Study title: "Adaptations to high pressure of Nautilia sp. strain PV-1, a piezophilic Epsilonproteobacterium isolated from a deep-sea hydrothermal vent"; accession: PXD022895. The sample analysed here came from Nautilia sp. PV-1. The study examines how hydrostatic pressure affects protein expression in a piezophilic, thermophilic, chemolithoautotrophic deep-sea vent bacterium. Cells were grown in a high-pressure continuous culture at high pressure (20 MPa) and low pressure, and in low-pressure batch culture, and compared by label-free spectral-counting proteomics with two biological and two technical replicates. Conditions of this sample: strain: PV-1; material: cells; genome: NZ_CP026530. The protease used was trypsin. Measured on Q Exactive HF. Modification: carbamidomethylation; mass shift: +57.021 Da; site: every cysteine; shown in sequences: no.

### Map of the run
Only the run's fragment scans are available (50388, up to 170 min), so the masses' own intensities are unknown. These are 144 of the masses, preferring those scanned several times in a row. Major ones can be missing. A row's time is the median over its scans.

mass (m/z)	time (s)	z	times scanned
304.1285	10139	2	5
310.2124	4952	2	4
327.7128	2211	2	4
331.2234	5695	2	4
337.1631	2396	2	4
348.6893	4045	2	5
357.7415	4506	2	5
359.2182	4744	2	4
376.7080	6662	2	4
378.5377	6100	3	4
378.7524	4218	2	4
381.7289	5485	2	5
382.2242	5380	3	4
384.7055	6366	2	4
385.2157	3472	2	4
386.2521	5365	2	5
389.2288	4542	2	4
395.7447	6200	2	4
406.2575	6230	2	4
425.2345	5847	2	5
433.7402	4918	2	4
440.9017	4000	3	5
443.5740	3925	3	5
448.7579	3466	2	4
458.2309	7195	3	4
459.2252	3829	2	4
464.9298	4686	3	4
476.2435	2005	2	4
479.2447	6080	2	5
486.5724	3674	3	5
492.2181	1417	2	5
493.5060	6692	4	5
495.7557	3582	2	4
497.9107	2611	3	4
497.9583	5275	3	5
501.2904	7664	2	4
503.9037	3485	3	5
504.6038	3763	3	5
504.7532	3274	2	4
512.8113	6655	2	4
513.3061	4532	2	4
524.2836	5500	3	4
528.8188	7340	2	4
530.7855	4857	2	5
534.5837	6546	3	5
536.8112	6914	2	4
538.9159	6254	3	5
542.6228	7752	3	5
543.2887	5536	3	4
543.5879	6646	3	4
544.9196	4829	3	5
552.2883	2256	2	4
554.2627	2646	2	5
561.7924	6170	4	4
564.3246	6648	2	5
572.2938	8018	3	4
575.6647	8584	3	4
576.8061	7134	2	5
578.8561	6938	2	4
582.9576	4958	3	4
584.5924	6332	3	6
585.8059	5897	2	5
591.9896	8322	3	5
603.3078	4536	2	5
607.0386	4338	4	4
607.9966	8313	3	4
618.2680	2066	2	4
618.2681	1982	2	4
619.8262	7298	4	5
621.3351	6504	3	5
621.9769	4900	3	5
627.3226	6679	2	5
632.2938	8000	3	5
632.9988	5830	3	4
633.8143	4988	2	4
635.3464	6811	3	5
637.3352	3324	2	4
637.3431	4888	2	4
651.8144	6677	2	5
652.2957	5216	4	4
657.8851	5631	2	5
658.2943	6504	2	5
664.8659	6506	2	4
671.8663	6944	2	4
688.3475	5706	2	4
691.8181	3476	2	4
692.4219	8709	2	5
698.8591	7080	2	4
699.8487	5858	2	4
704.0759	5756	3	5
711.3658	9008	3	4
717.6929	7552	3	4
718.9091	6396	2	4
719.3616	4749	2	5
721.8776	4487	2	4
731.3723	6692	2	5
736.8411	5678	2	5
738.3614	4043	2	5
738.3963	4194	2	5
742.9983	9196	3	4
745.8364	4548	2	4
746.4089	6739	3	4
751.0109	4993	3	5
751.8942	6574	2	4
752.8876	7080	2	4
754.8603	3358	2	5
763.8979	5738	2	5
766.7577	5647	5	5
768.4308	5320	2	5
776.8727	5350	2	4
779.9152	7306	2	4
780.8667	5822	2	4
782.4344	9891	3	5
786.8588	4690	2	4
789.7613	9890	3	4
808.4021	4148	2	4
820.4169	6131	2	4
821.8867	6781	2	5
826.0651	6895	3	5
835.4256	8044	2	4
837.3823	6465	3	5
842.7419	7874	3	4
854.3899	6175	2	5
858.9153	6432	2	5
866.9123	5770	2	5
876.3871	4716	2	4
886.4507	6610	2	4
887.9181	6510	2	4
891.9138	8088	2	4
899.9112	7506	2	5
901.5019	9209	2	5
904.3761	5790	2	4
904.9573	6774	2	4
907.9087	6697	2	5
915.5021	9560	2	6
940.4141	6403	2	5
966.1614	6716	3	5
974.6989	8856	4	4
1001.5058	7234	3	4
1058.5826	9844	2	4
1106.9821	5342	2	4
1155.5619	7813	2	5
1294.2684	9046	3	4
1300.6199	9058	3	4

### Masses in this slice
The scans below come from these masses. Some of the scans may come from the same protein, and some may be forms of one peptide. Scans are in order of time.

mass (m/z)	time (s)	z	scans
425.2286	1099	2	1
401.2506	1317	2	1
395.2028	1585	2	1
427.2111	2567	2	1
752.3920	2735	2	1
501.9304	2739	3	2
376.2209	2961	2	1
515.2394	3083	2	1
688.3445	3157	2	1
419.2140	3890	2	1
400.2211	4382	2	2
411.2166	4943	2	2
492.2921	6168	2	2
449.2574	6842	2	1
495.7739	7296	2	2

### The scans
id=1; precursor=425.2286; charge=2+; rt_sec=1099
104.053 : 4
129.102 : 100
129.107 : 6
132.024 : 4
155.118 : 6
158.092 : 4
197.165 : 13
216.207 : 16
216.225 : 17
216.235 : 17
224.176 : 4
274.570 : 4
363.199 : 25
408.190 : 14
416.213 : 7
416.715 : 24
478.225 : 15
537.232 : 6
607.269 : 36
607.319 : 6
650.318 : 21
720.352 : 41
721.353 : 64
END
Rank 1: KALECTK (confidence 0.99)
From: Methyl-accepting chemotaxis sensory transducer (NAMH_0537, B9L8J5, Nautilia profundicola)
Interpreted peaks:
129.102	y1-H2O+
721.353	y6+
416.715	prec-NH3++
650.318	y5+
408.190	y3+
537.232	y4+

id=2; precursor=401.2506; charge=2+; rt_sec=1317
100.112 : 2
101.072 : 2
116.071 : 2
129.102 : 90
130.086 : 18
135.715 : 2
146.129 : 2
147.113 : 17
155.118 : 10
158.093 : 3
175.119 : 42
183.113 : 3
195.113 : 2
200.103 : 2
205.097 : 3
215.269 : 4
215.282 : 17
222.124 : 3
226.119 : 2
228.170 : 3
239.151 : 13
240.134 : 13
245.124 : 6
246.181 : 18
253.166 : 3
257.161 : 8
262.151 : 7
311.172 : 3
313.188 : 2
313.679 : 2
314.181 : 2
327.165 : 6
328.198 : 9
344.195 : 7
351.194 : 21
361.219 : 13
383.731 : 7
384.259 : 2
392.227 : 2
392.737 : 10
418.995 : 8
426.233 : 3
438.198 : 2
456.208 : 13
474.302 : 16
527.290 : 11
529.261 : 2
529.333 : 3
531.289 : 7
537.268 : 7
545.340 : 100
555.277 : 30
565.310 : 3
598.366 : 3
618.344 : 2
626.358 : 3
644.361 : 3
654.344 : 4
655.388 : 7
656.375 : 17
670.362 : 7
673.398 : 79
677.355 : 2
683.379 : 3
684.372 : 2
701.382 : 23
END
Rank 1: KQAIVSR (confidence 0.99)
From: Plasma-membrane proton-efflux P-type ATPase (NAMH_0768, B9L963, Nautilia profundicola)
Interpreted peaks:
545.340	y5+
673.398	y6+
175.119	y1+
656.375	y6-NH3+
474.302	y4+
240.134	b2-NH3+
361.219	y3+
239.151	b2-H2O+
392.737	prec-NH3++
328.198	b3+
257.161	b2+
655.388	y6-H2O+
262.151	y2+
344.195	y3-NH3+
245.124	y2-NH3+
158.093	y1-NH3+
311.172	b3-NH3+
313.188	internal QAI
200.103	internal QA
101.072	imm. Q

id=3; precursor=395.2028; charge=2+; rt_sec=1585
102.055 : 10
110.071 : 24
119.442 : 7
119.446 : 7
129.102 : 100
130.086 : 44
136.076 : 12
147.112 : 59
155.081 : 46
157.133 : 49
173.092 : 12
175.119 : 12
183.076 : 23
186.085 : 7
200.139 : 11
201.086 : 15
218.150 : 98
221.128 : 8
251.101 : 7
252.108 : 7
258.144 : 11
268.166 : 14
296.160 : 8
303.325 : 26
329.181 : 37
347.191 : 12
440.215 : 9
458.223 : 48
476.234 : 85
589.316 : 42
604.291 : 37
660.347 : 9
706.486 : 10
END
Rank 1: EAIEEAK (confidence 0.75) or EALEEAK (confidence 0.25)
From: Plasma-membrane proton-efflux P-type ATPase (NAMH_0768, B9L963, Nautilia profundicola)
Interpreted peaks, assuming the first:
129.102	y1-H2O+
218.150	y2+
476.234	y4+
147.112	y1+
458.223	y4-H2O+
130.086	y1-NH3+
589.316	y5+
329.181	y3-H2O+
183.076	b2-H2O+
201.086	b2+
347.191	y3+
173.092	a2+
200.139	y2-H2O+
102.055	a1+
296.160	b3-H2O+

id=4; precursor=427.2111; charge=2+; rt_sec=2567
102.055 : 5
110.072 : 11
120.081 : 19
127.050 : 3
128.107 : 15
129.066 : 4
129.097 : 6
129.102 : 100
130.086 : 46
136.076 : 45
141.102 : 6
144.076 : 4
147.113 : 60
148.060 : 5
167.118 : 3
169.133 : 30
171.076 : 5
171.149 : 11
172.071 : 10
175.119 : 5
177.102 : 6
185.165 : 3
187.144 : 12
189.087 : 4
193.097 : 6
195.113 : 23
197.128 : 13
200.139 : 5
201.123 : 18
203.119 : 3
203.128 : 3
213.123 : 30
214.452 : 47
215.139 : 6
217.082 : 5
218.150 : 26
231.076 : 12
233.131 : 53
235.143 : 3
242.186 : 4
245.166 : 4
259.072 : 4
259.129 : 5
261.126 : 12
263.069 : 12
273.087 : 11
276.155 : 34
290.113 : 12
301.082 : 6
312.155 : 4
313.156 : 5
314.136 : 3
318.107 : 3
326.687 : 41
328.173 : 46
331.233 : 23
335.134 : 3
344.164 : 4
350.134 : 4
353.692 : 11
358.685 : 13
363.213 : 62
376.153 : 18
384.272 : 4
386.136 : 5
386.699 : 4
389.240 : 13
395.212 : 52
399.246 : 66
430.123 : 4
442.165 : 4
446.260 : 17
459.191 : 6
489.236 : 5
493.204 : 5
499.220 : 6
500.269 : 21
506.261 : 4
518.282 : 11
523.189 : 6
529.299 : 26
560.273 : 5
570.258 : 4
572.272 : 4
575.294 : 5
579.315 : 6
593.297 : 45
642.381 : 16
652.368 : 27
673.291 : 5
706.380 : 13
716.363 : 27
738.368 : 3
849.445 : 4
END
Rank 1: M(ox)LM(ox)DLAK (confidence 0.99)
From: Methyl-accepting chemotaxis sensory transducer (NAMH_0537, B9L8J5, Nautilia profundicola)
Interpreted peaks:
129.102	y1-H2O+
147.113	y1+
233.131	a2+
395.212	prec-CH4SO++
130.086	y1-NH3+
593.297	y5+
218.150	y2+
529.299	y5-CH4SO+
331.233	y3+
376.153	internal LM(ox)D
201.123	y2-NH3+
446.260	y4+
642.381	y6-CH4SO+
197.128	b2-CH4SO+
706.380	y6+
261.126	b2+
353.692	y6++
523.189	b4+
459.191	b4-CH4SO+
200.139	y2-H2O+
489.236	internal LM(ox)DL
572.272	b5-CH4SO+
344.164	b3-CH4SO+

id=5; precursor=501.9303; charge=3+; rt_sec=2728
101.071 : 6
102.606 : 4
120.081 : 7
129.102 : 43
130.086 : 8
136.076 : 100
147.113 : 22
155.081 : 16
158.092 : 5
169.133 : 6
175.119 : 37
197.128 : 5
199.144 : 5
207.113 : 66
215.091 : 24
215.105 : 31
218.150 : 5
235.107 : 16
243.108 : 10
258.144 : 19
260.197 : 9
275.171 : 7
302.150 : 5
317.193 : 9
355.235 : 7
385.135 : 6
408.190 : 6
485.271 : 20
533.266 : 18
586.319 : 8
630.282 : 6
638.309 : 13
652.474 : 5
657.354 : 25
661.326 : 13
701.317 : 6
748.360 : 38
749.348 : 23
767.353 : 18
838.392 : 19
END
Rank 1: KADTGIAVSGATDAAR (confidence 0.90)
From: Plasma-membrane proton-efflux P-type ATPase (NAMH_0768, B9L963, Nautilia profundicola)
Interpreted peaks:
748.360	y8+
175.119	y1+
657.354	b7+
258.144	internal AVS
533.266	y5+
661.326	y7+
317.193	y3+
586.319	b6+
158.092	y1-NH3+

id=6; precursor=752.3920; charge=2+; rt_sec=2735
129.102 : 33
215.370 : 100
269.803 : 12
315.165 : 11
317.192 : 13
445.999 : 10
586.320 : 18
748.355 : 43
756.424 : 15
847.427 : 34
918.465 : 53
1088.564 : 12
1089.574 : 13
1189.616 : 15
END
The same neutral mass as scan 5, at another charge and at about the same time. Recurring here: that scan's b6+, y3+ and y8+.
Rank 1: KADTGIAVSGATDAAR (confidence 0.90)
From: Plasma-membrane proton-efflux P-type ATPase (NAMH_0768, B9L963, Nautilia profundicola)
Interpreted peaks:
918.465	y10+
748.355	y8+
847.427	y9+
586.320	b6+
756.424	b8+
1189.616	y13+
317.192	y3+
1089.574	y12+ 13C
1088.564	y12+
315.165	b3+

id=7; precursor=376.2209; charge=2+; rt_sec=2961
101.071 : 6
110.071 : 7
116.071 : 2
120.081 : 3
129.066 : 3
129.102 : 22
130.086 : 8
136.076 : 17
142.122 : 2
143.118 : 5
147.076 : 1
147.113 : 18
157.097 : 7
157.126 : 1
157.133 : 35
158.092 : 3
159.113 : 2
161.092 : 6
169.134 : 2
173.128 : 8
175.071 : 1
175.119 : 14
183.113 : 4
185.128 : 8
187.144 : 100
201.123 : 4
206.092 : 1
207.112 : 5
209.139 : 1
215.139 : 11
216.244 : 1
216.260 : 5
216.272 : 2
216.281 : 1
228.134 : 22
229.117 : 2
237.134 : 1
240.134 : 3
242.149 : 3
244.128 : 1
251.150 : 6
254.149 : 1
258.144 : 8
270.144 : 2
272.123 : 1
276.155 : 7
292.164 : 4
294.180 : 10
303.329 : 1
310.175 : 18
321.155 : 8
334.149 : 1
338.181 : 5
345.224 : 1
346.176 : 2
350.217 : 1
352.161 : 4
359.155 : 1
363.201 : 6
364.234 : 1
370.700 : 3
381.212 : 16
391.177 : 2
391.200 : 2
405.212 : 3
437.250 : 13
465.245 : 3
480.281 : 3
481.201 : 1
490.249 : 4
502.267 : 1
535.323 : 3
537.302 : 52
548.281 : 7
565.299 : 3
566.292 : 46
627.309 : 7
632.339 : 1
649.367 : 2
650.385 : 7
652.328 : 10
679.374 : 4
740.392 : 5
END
Rank 1: TLGVAYK (confidence 0.99)
From: Plasma-membrane proton-efflux P-type ATPase (NAMH_0768, B9L963, Nautilia profundicola)
Interpreted peaks:
187.144	a2+
537.302	y5+
129.102	y1-H2O+
228.134	internal GVA
310.175	y2+
147.113	y1+
136.076	imm. Y
381.212	y3+
215.139	b2+
130.086	y1-NH3+
650.385	y6+
363.201	y3-H2O+
292.164	y2-H2O+
480.281	y4+
391.200	internal GVAY
254.149	b3-H2O+

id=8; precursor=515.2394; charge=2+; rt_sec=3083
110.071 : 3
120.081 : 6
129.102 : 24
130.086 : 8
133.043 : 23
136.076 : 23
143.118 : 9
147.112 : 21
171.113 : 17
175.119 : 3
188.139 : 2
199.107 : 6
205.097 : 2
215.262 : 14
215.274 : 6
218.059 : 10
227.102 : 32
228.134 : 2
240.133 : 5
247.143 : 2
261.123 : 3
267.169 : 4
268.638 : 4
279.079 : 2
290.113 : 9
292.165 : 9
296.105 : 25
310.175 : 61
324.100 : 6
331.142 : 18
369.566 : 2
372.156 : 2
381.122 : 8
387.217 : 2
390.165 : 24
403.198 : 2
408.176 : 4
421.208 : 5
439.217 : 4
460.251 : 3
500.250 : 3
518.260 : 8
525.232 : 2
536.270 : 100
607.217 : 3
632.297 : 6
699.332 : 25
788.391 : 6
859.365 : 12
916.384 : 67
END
Rank 1: IGCYPEYK (confidence 0.99)
From: Methyl-accepting chemotaxis sensory transducer (NAMH_0537, B9L8J5, Nautilia profundicola)
Interpreted peaks:
536.270	y4+
916.384	y7+
310.175	y2+
227.102	internal PE
699.332	y5+
296.105	internal CY-CO
390.165	internal YPE
129.102	y1-H2O+
133.043	imm. C(cam)
136.076	imm. Y
147.112	y1+
331.142	b3+
171.113	b2+
859.365	y6+
218.059	internal GC
143.118	a2+
292.165	y2-H2O+
130.086	y1-NH3+
518.260	y4-H2O+
381.122	internal GCY
324.100	internal CY
199.107	internal PE-CO
421.208	y3-H2O+
268.638	y4++
439.217	y3+
261.123	internal YP
372.156	internal YPE-H2O

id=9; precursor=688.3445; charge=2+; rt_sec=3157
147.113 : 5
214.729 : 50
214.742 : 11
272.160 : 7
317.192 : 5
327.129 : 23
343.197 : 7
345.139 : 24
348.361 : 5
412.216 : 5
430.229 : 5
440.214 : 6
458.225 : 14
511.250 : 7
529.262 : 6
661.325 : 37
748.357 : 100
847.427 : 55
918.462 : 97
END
Against scan 5, this peptide measures about 128.09 Da lighter. Recurring here: that scan's y3+, y7+ and y8+. Shifted by that mass: that scan's b6+ to 458.225 (b5+ here), b7+ to 529.262 (b6+ here).
Rank 1: ADTGIAVSGATDAAR (confidence 0.90)
From: Plasma-membrane proton-efflux P-type ATPase (NAMH_0768, B9L963, Nautilia profundicola)
Interpreted peaks:
748.357	y8+
918.462	y10+
847.427	y9+
661.325	y7+
345.139	b4+
327.129	b4-H2O+
458.225	b5+
272.160	internal TGI
343.197	internal TGIA
511.250	b6-H2O+
440.214	b5-H2O+
529.262	b6+
430.229	a5+
317.192	y3+

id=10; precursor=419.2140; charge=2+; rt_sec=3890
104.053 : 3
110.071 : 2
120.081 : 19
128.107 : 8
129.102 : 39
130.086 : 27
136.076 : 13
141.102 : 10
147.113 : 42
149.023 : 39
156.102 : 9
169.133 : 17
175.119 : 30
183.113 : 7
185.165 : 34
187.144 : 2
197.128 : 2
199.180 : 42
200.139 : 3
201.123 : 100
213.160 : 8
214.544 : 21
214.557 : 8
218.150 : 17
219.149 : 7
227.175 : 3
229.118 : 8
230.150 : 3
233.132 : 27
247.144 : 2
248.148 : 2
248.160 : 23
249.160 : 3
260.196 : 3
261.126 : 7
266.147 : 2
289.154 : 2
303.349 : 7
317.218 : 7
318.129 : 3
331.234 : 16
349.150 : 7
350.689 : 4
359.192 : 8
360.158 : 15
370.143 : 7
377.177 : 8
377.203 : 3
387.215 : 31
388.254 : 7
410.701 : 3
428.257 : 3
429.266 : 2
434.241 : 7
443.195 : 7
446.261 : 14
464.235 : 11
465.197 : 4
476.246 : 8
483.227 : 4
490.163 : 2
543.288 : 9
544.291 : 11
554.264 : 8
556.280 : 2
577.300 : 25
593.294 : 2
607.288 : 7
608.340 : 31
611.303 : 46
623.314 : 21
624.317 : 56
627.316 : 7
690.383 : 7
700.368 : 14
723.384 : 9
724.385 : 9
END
Against scan 4, this peptide measures about 15.99 Da lighter. The peaks in common include that scan's b2+, y1+, y2+, y3+ and y4+. Moved by the same mass: scan 4's y5+ to 577.300, y6+ to 690.383.
Rank 1: M(ox)LMDLAK (confidence 0.99)
From: Methyl-accepting chemotaxis sensory transducer (NAMH_0537, B9L8J5, Nautilia profundicola)
Interpreted peaks:
201.123	y2-NH3+
147.113	y1+
129.102	y1-H2O+
387.215	prec-CH4SO++
233.132	a2+
130.086	y1-NH3+
577.300	y5+
218.150	y2+
331.234	y3+
360.158	internal LMD
446.261	y4+
627.316	b6-CH4SO+
690.383	y6+
261.126	b2+
443.195	b4-CH4SO+
104.053	imm. M
200.139	y2-H2O+
410.701	prec-NH3++
289.154	y5++
556.280	b5-CH4SO+
197.128	b2-CH4SO+

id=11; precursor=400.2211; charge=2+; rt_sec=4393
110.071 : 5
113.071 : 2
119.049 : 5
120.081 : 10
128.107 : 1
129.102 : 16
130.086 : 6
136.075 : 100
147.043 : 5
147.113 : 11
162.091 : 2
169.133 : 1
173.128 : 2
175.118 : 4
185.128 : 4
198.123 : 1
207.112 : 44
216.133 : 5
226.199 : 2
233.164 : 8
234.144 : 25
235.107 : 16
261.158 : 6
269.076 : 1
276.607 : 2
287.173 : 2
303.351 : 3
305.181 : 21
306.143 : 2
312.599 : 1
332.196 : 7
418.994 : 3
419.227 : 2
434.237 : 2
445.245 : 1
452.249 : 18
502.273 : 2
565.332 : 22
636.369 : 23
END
Rank 1: YALFASK (confidence 0.99)
From: Plasma-membrane proton-efflux P-type ATPase (NAMH_0768, B9L963, Nautilia profundicola)
Interpreted peaks:
136.075	imm. Y
207.112	a2+
234.144	y2+
636.369	y6+
565.332	y5+
305.181	y3+
452.249	y4+
129.102	y1-H2O+
235.107	b2+
147.113	y1+
120.081	imm. F
233.164	internal LF-CO
332.196	internal ALF
261.158	internal LF
130.086	y1-NH3+
216.133	y2-H2O+
185.128	internal AL
287.173	y3-H2O+
434.237	y4-H2O+
306.143	internal FAS
419.227	internal LFAS

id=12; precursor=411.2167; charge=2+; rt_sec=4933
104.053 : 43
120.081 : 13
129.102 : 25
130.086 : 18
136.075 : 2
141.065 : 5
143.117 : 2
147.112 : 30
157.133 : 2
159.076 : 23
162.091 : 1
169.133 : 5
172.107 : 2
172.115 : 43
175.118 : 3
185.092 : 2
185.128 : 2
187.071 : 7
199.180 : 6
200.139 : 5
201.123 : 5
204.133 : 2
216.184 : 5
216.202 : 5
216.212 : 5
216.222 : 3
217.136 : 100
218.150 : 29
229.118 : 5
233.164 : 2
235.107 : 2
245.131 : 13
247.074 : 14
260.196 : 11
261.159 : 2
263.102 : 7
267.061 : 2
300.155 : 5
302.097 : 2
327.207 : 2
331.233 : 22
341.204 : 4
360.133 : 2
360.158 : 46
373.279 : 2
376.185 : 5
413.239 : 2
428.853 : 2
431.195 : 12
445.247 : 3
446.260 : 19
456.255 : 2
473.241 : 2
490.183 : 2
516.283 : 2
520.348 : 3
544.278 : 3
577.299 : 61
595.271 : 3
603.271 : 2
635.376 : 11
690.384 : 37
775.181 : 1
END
Relative to scan 10, the neutral mass is about 15.99 Da lighter. Recurring here: scan 10's y1+, y2+, y3+, y4+, y5+ and y6+. Moved by the same mass: that scan's b2+ to 245.131.
Rank 1: MLMDLAK (confidence 0.99)
From: Methyl-accepting chemotaxis sensory transducer (NAMH_0537, B9L8J5, Nautilia profundicola)
Interpreted peaks:
217.136	a2+
577.299	y5+
360.158	internal LMD
104.053	imm. M
690.384	y6+
147.112	y1+
218.150	y2+
129.102	y1-H2O+
331.233	y3+
446.260	y4+
130.086	y1-NH3+
247.074	internal MD
245.131	b2+
431.195	internal MDLA
229.118	internal DL
300.155	internal DLA
200.139	y2-H2O+
201.123	y2-NH3+
185.128	internal LA
157.133	internal LA-CO
473.241	internal LMDL

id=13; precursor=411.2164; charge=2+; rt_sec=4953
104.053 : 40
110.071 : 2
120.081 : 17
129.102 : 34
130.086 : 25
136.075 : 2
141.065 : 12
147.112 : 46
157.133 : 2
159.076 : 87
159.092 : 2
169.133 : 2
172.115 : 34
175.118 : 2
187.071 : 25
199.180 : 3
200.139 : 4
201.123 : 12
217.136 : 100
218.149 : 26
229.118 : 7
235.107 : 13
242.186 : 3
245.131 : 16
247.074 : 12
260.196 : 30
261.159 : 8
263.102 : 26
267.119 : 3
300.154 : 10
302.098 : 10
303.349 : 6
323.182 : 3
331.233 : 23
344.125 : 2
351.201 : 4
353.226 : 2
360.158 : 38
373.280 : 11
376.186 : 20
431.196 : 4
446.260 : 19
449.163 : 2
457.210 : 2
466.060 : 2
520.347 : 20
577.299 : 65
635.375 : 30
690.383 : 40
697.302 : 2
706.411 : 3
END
The same precursor as scan 12 and at about the same time. Recurring here: that scan's b2+, y1+, y2+, y3+, y4+, y5+ and y6+.
Rank 1: MLMDLAK (confidence 0.99)
From: Methyl-accepting chemotaxis sensory transducer (NAMH_0537, B9L8J5, Nautilia profundicola)
Interpreted peaks:
217.136	a2+
577.299	y5+
147.112	y1+
104.053	imm. M
690.383	y6+
360.158	internal LMD
129.102	y1-H2O+
218.149	y2+
130.086	y1-NH3+
331.233	y3+
446.260	y4+
245.131	b2+
247.074	internal MD
201.123	y2-NH3+
300.154	internal DLA
229.118	internal DL
431.196	internal MDLA
200.139	y2-H2O+

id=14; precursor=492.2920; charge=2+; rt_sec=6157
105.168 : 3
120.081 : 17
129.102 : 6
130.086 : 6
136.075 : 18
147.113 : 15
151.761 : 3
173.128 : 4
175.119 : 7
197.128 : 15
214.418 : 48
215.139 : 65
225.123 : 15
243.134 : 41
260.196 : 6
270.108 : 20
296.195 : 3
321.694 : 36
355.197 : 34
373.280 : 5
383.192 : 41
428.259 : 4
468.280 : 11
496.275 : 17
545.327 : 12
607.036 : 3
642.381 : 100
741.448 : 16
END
Rank 1: ELVPGDIIK (confidence 0.99)
From: Plasma-membrane proton-efflux P-type ATPase (NAMH_0768, B9L963, Nautilia profundicola)
Interpreted peaks:
642.381	y6+
215.139	a2+
243.134	b2+
383.192	internal PGDI
321.694	y6++
270.108	internal PGD
496.275	b5+
741.448	y7+
225.123	b2-H2O+
197.128	internal VP
147.113	y1+
545.327	y5+
468.280	a5+
129.102	y1-H2O+
260.196	y2+
130.086	y1-NH3+
373.280	y3+

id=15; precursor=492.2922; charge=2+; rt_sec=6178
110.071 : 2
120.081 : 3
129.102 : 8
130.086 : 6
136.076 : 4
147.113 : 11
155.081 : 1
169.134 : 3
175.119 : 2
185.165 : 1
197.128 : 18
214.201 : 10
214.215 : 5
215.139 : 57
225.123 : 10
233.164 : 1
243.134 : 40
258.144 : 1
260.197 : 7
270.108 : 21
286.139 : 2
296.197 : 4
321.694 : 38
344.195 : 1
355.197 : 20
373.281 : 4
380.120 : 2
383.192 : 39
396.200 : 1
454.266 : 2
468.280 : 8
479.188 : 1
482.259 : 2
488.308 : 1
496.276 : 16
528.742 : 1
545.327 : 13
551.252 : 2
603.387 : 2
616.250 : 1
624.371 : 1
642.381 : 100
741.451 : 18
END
The same precursor as scan 14 and at about the same time. The peaks in common include scan 14's b5+, y1+, y2+, y3+, y5+, y6+, y6++ and y7+.
Rank 1: ELVPGDIIK (confidence 0.99)
From: Plasma-membrane proton-efflux P-type ATPase (NAMH_0768, B9L963, Nautilia profundicola)
Interpreted peaks:
642.381	y6+
215.139	a2+
243.134	b2+
383.192	internal PGDI
321.694	y6++
270.108	internal PGD
741.451	y7+
197.128	internal VP
496.276	b5+
545.327	y5+
147.113	y1+
225.123	b2-H2O+
468.280	a5+
129.102	y1-H2O+
260.197	y2+
130.086	y1-NH3+
373.281	y3+
169.134	internal VP-CO
286.139	internal GDI
155.081	internal PG
624.371	y6-H2O+
488.308	y4+

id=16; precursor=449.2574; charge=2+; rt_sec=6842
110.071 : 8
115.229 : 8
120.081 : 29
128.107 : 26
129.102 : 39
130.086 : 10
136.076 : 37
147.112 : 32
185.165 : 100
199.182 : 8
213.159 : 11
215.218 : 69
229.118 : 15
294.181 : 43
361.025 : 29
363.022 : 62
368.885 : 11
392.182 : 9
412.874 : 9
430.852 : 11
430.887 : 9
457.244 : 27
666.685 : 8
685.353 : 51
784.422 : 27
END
Rank 1: IVLDYFK (confidence 0.99)
From: (Di)nucleoside polyphosphate hydrolase ((Di)nucleosidepentaphosphate pyrophosphatase) (nudA, B9LAF1, Nautilia profundicola)
Interpreted peaks:
185.165	a2+
685.353	y5+
294.181	y2+
129.102	y1-H2O+
136.076	imm. Y
147.112	y1+
120.081	imm. F
457.244	y3+
784.422	y6+
229.118	internal LD
213.159	b2+
130.086	y1-NH3+
392.182	internal LDY

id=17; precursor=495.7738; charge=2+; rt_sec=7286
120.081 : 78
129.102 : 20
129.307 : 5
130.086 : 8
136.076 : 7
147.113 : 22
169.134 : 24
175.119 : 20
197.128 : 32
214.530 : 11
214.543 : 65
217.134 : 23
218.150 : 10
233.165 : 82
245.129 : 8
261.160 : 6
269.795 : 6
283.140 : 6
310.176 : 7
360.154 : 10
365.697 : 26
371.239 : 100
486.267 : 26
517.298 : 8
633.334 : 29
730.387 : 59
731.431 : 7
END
Rank 1: FIPFDPVR (confidence 0.99)
From: Plasma-membrane proton-efflux P-type ATPase (NAMH_0768, B9L963, Nautilia profundicola)
Interpreted peaks:
371.239	y3+
233.165	a2+
120.081	imm. F
730.387	y6+
197.128	internal PV
633.334	y5+
486.267	y4+
365.697	y6++
169.134	internal PV-CO
217.134	internal PF-CO
175.119	y1+
360.154	internal PFD
245.129	internal PF
261.160	b2+

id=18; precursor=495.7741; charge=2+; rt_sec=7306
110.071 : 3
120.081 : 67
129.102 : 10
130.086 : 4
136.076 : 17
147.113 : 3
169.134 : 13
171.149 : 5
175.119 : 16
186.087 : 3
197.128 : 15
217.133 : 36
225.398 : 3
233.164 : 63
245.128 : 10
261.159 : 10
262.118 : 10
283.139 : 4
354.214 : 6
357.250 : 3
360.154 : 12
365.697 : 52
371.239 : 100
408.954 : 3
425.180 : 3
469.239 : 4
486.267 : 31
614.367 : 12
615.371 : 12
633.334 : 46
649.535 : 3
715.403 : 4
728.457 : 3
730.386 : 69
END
Same precursor as scan 17 and at about the same time. Shared peaks include that scan's b2+, y1+, y3+, y4+, y5+, y6+ and y6++.
Rank 1: FIPFDPVR (confidence 0.99)
From: Plasma-membrane proton-efflux P-type ATPase (NAMH_0768, B9L963, Nautilia profundicola)
Interpreted peaks:
371.239	y3+
730.386	y6+
120.081	imm. F
233.164	a2+
365.697	y6++
633.334	y5+
217.133	internal PF-CO
486.267	y4+
175.119	y1+
197.128	internal PV
169.134	internal PV-CO
360.154	internal PFD
245.128	internal PF
261.159	b2+
354.214	y3-NH3+
469.239	y4-NH3+

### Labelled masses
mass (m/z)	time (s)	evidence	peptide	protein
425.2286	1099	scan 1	KALECTK	Methyl-accepting chemotaxis sensory transducer (B9L8J5)
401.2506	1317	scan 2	KQAIVSR	Plasma-membrane proton-efflux P-type ATPase (B9L963)
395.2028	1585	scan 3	EAIEEAK (I or L uncertain)	Plasma-membrane proton-efflux P-type ATPase (B9L963)
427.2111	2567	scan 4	M(ox)LM(ox)DLAK	Methyl-accepting chemotaxis sensory transducer (B9L8J5)
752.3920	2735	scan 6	KADTGIAVSGATDAAR	Plasma-membrane proton-efflux P-type ATPase (B9L963)
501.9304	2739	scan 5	KADTGIAVSGATDAAR	Plasma-membrane proton-efflux P-type ATPase (B9L963)
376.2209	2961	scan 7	TLGVAYK	Plasma-membrane proton-efflux P-type ATPase (B9L963)
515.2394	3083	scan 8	IGCYPEYK	Methyl-accepting chemotaxis sensory transducer (B9L8J5)
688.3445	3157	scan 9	ADTGIAVSGATDAAR	Plasma-membrane proton-efflux P-type ATPase (B9L963)
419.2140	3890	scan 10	M(ox)LMDLAK	Methyl-accepting chemotaxis sensory transducer (B9L8J5)
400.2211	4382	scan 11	YALFASK	Plasma-membrane proton-efflux P-type ATPase (B9L963)
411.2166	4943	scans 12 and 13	MLMDLAK	Methyl-accepting chemotaxis sensory transducer (B9L8J5)
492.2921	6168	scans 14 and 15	ELVPGDIIK	Plasma-membrane proton-efflux P-type ATPase (B9L963)
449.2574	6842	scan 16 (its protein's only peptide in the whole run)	IVLDYFK	nudA (rests on one peptide)
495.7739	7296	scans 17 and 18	FIPFDPVR	Plasma-membrane proton-efflux P-type ATPase (B9L963)

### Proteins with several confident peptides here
- Scans 1, 4, 8, 10, 12 and 13: 3 peptides of Methyl-accepting chemotaxis sensory transducer (NAMH_0537, B9L8J5, Nautilia profundicola). These scans cover residues 358-364, 407-414 and 430-436 of its 478 residues.
- Scans 2, 3, 5, 6, 7, 9, 11, 14, 15, 17 and 18: 8 peptides of Plasma-membrane proton-efflux P-type ATPase (NAMH_0768, B9L963, Nautilia profundicola). These scans cover residues 133-141, 295-301, 346-352, 382-389, 441-447, 472-478 and 622-637 of its 888 residues.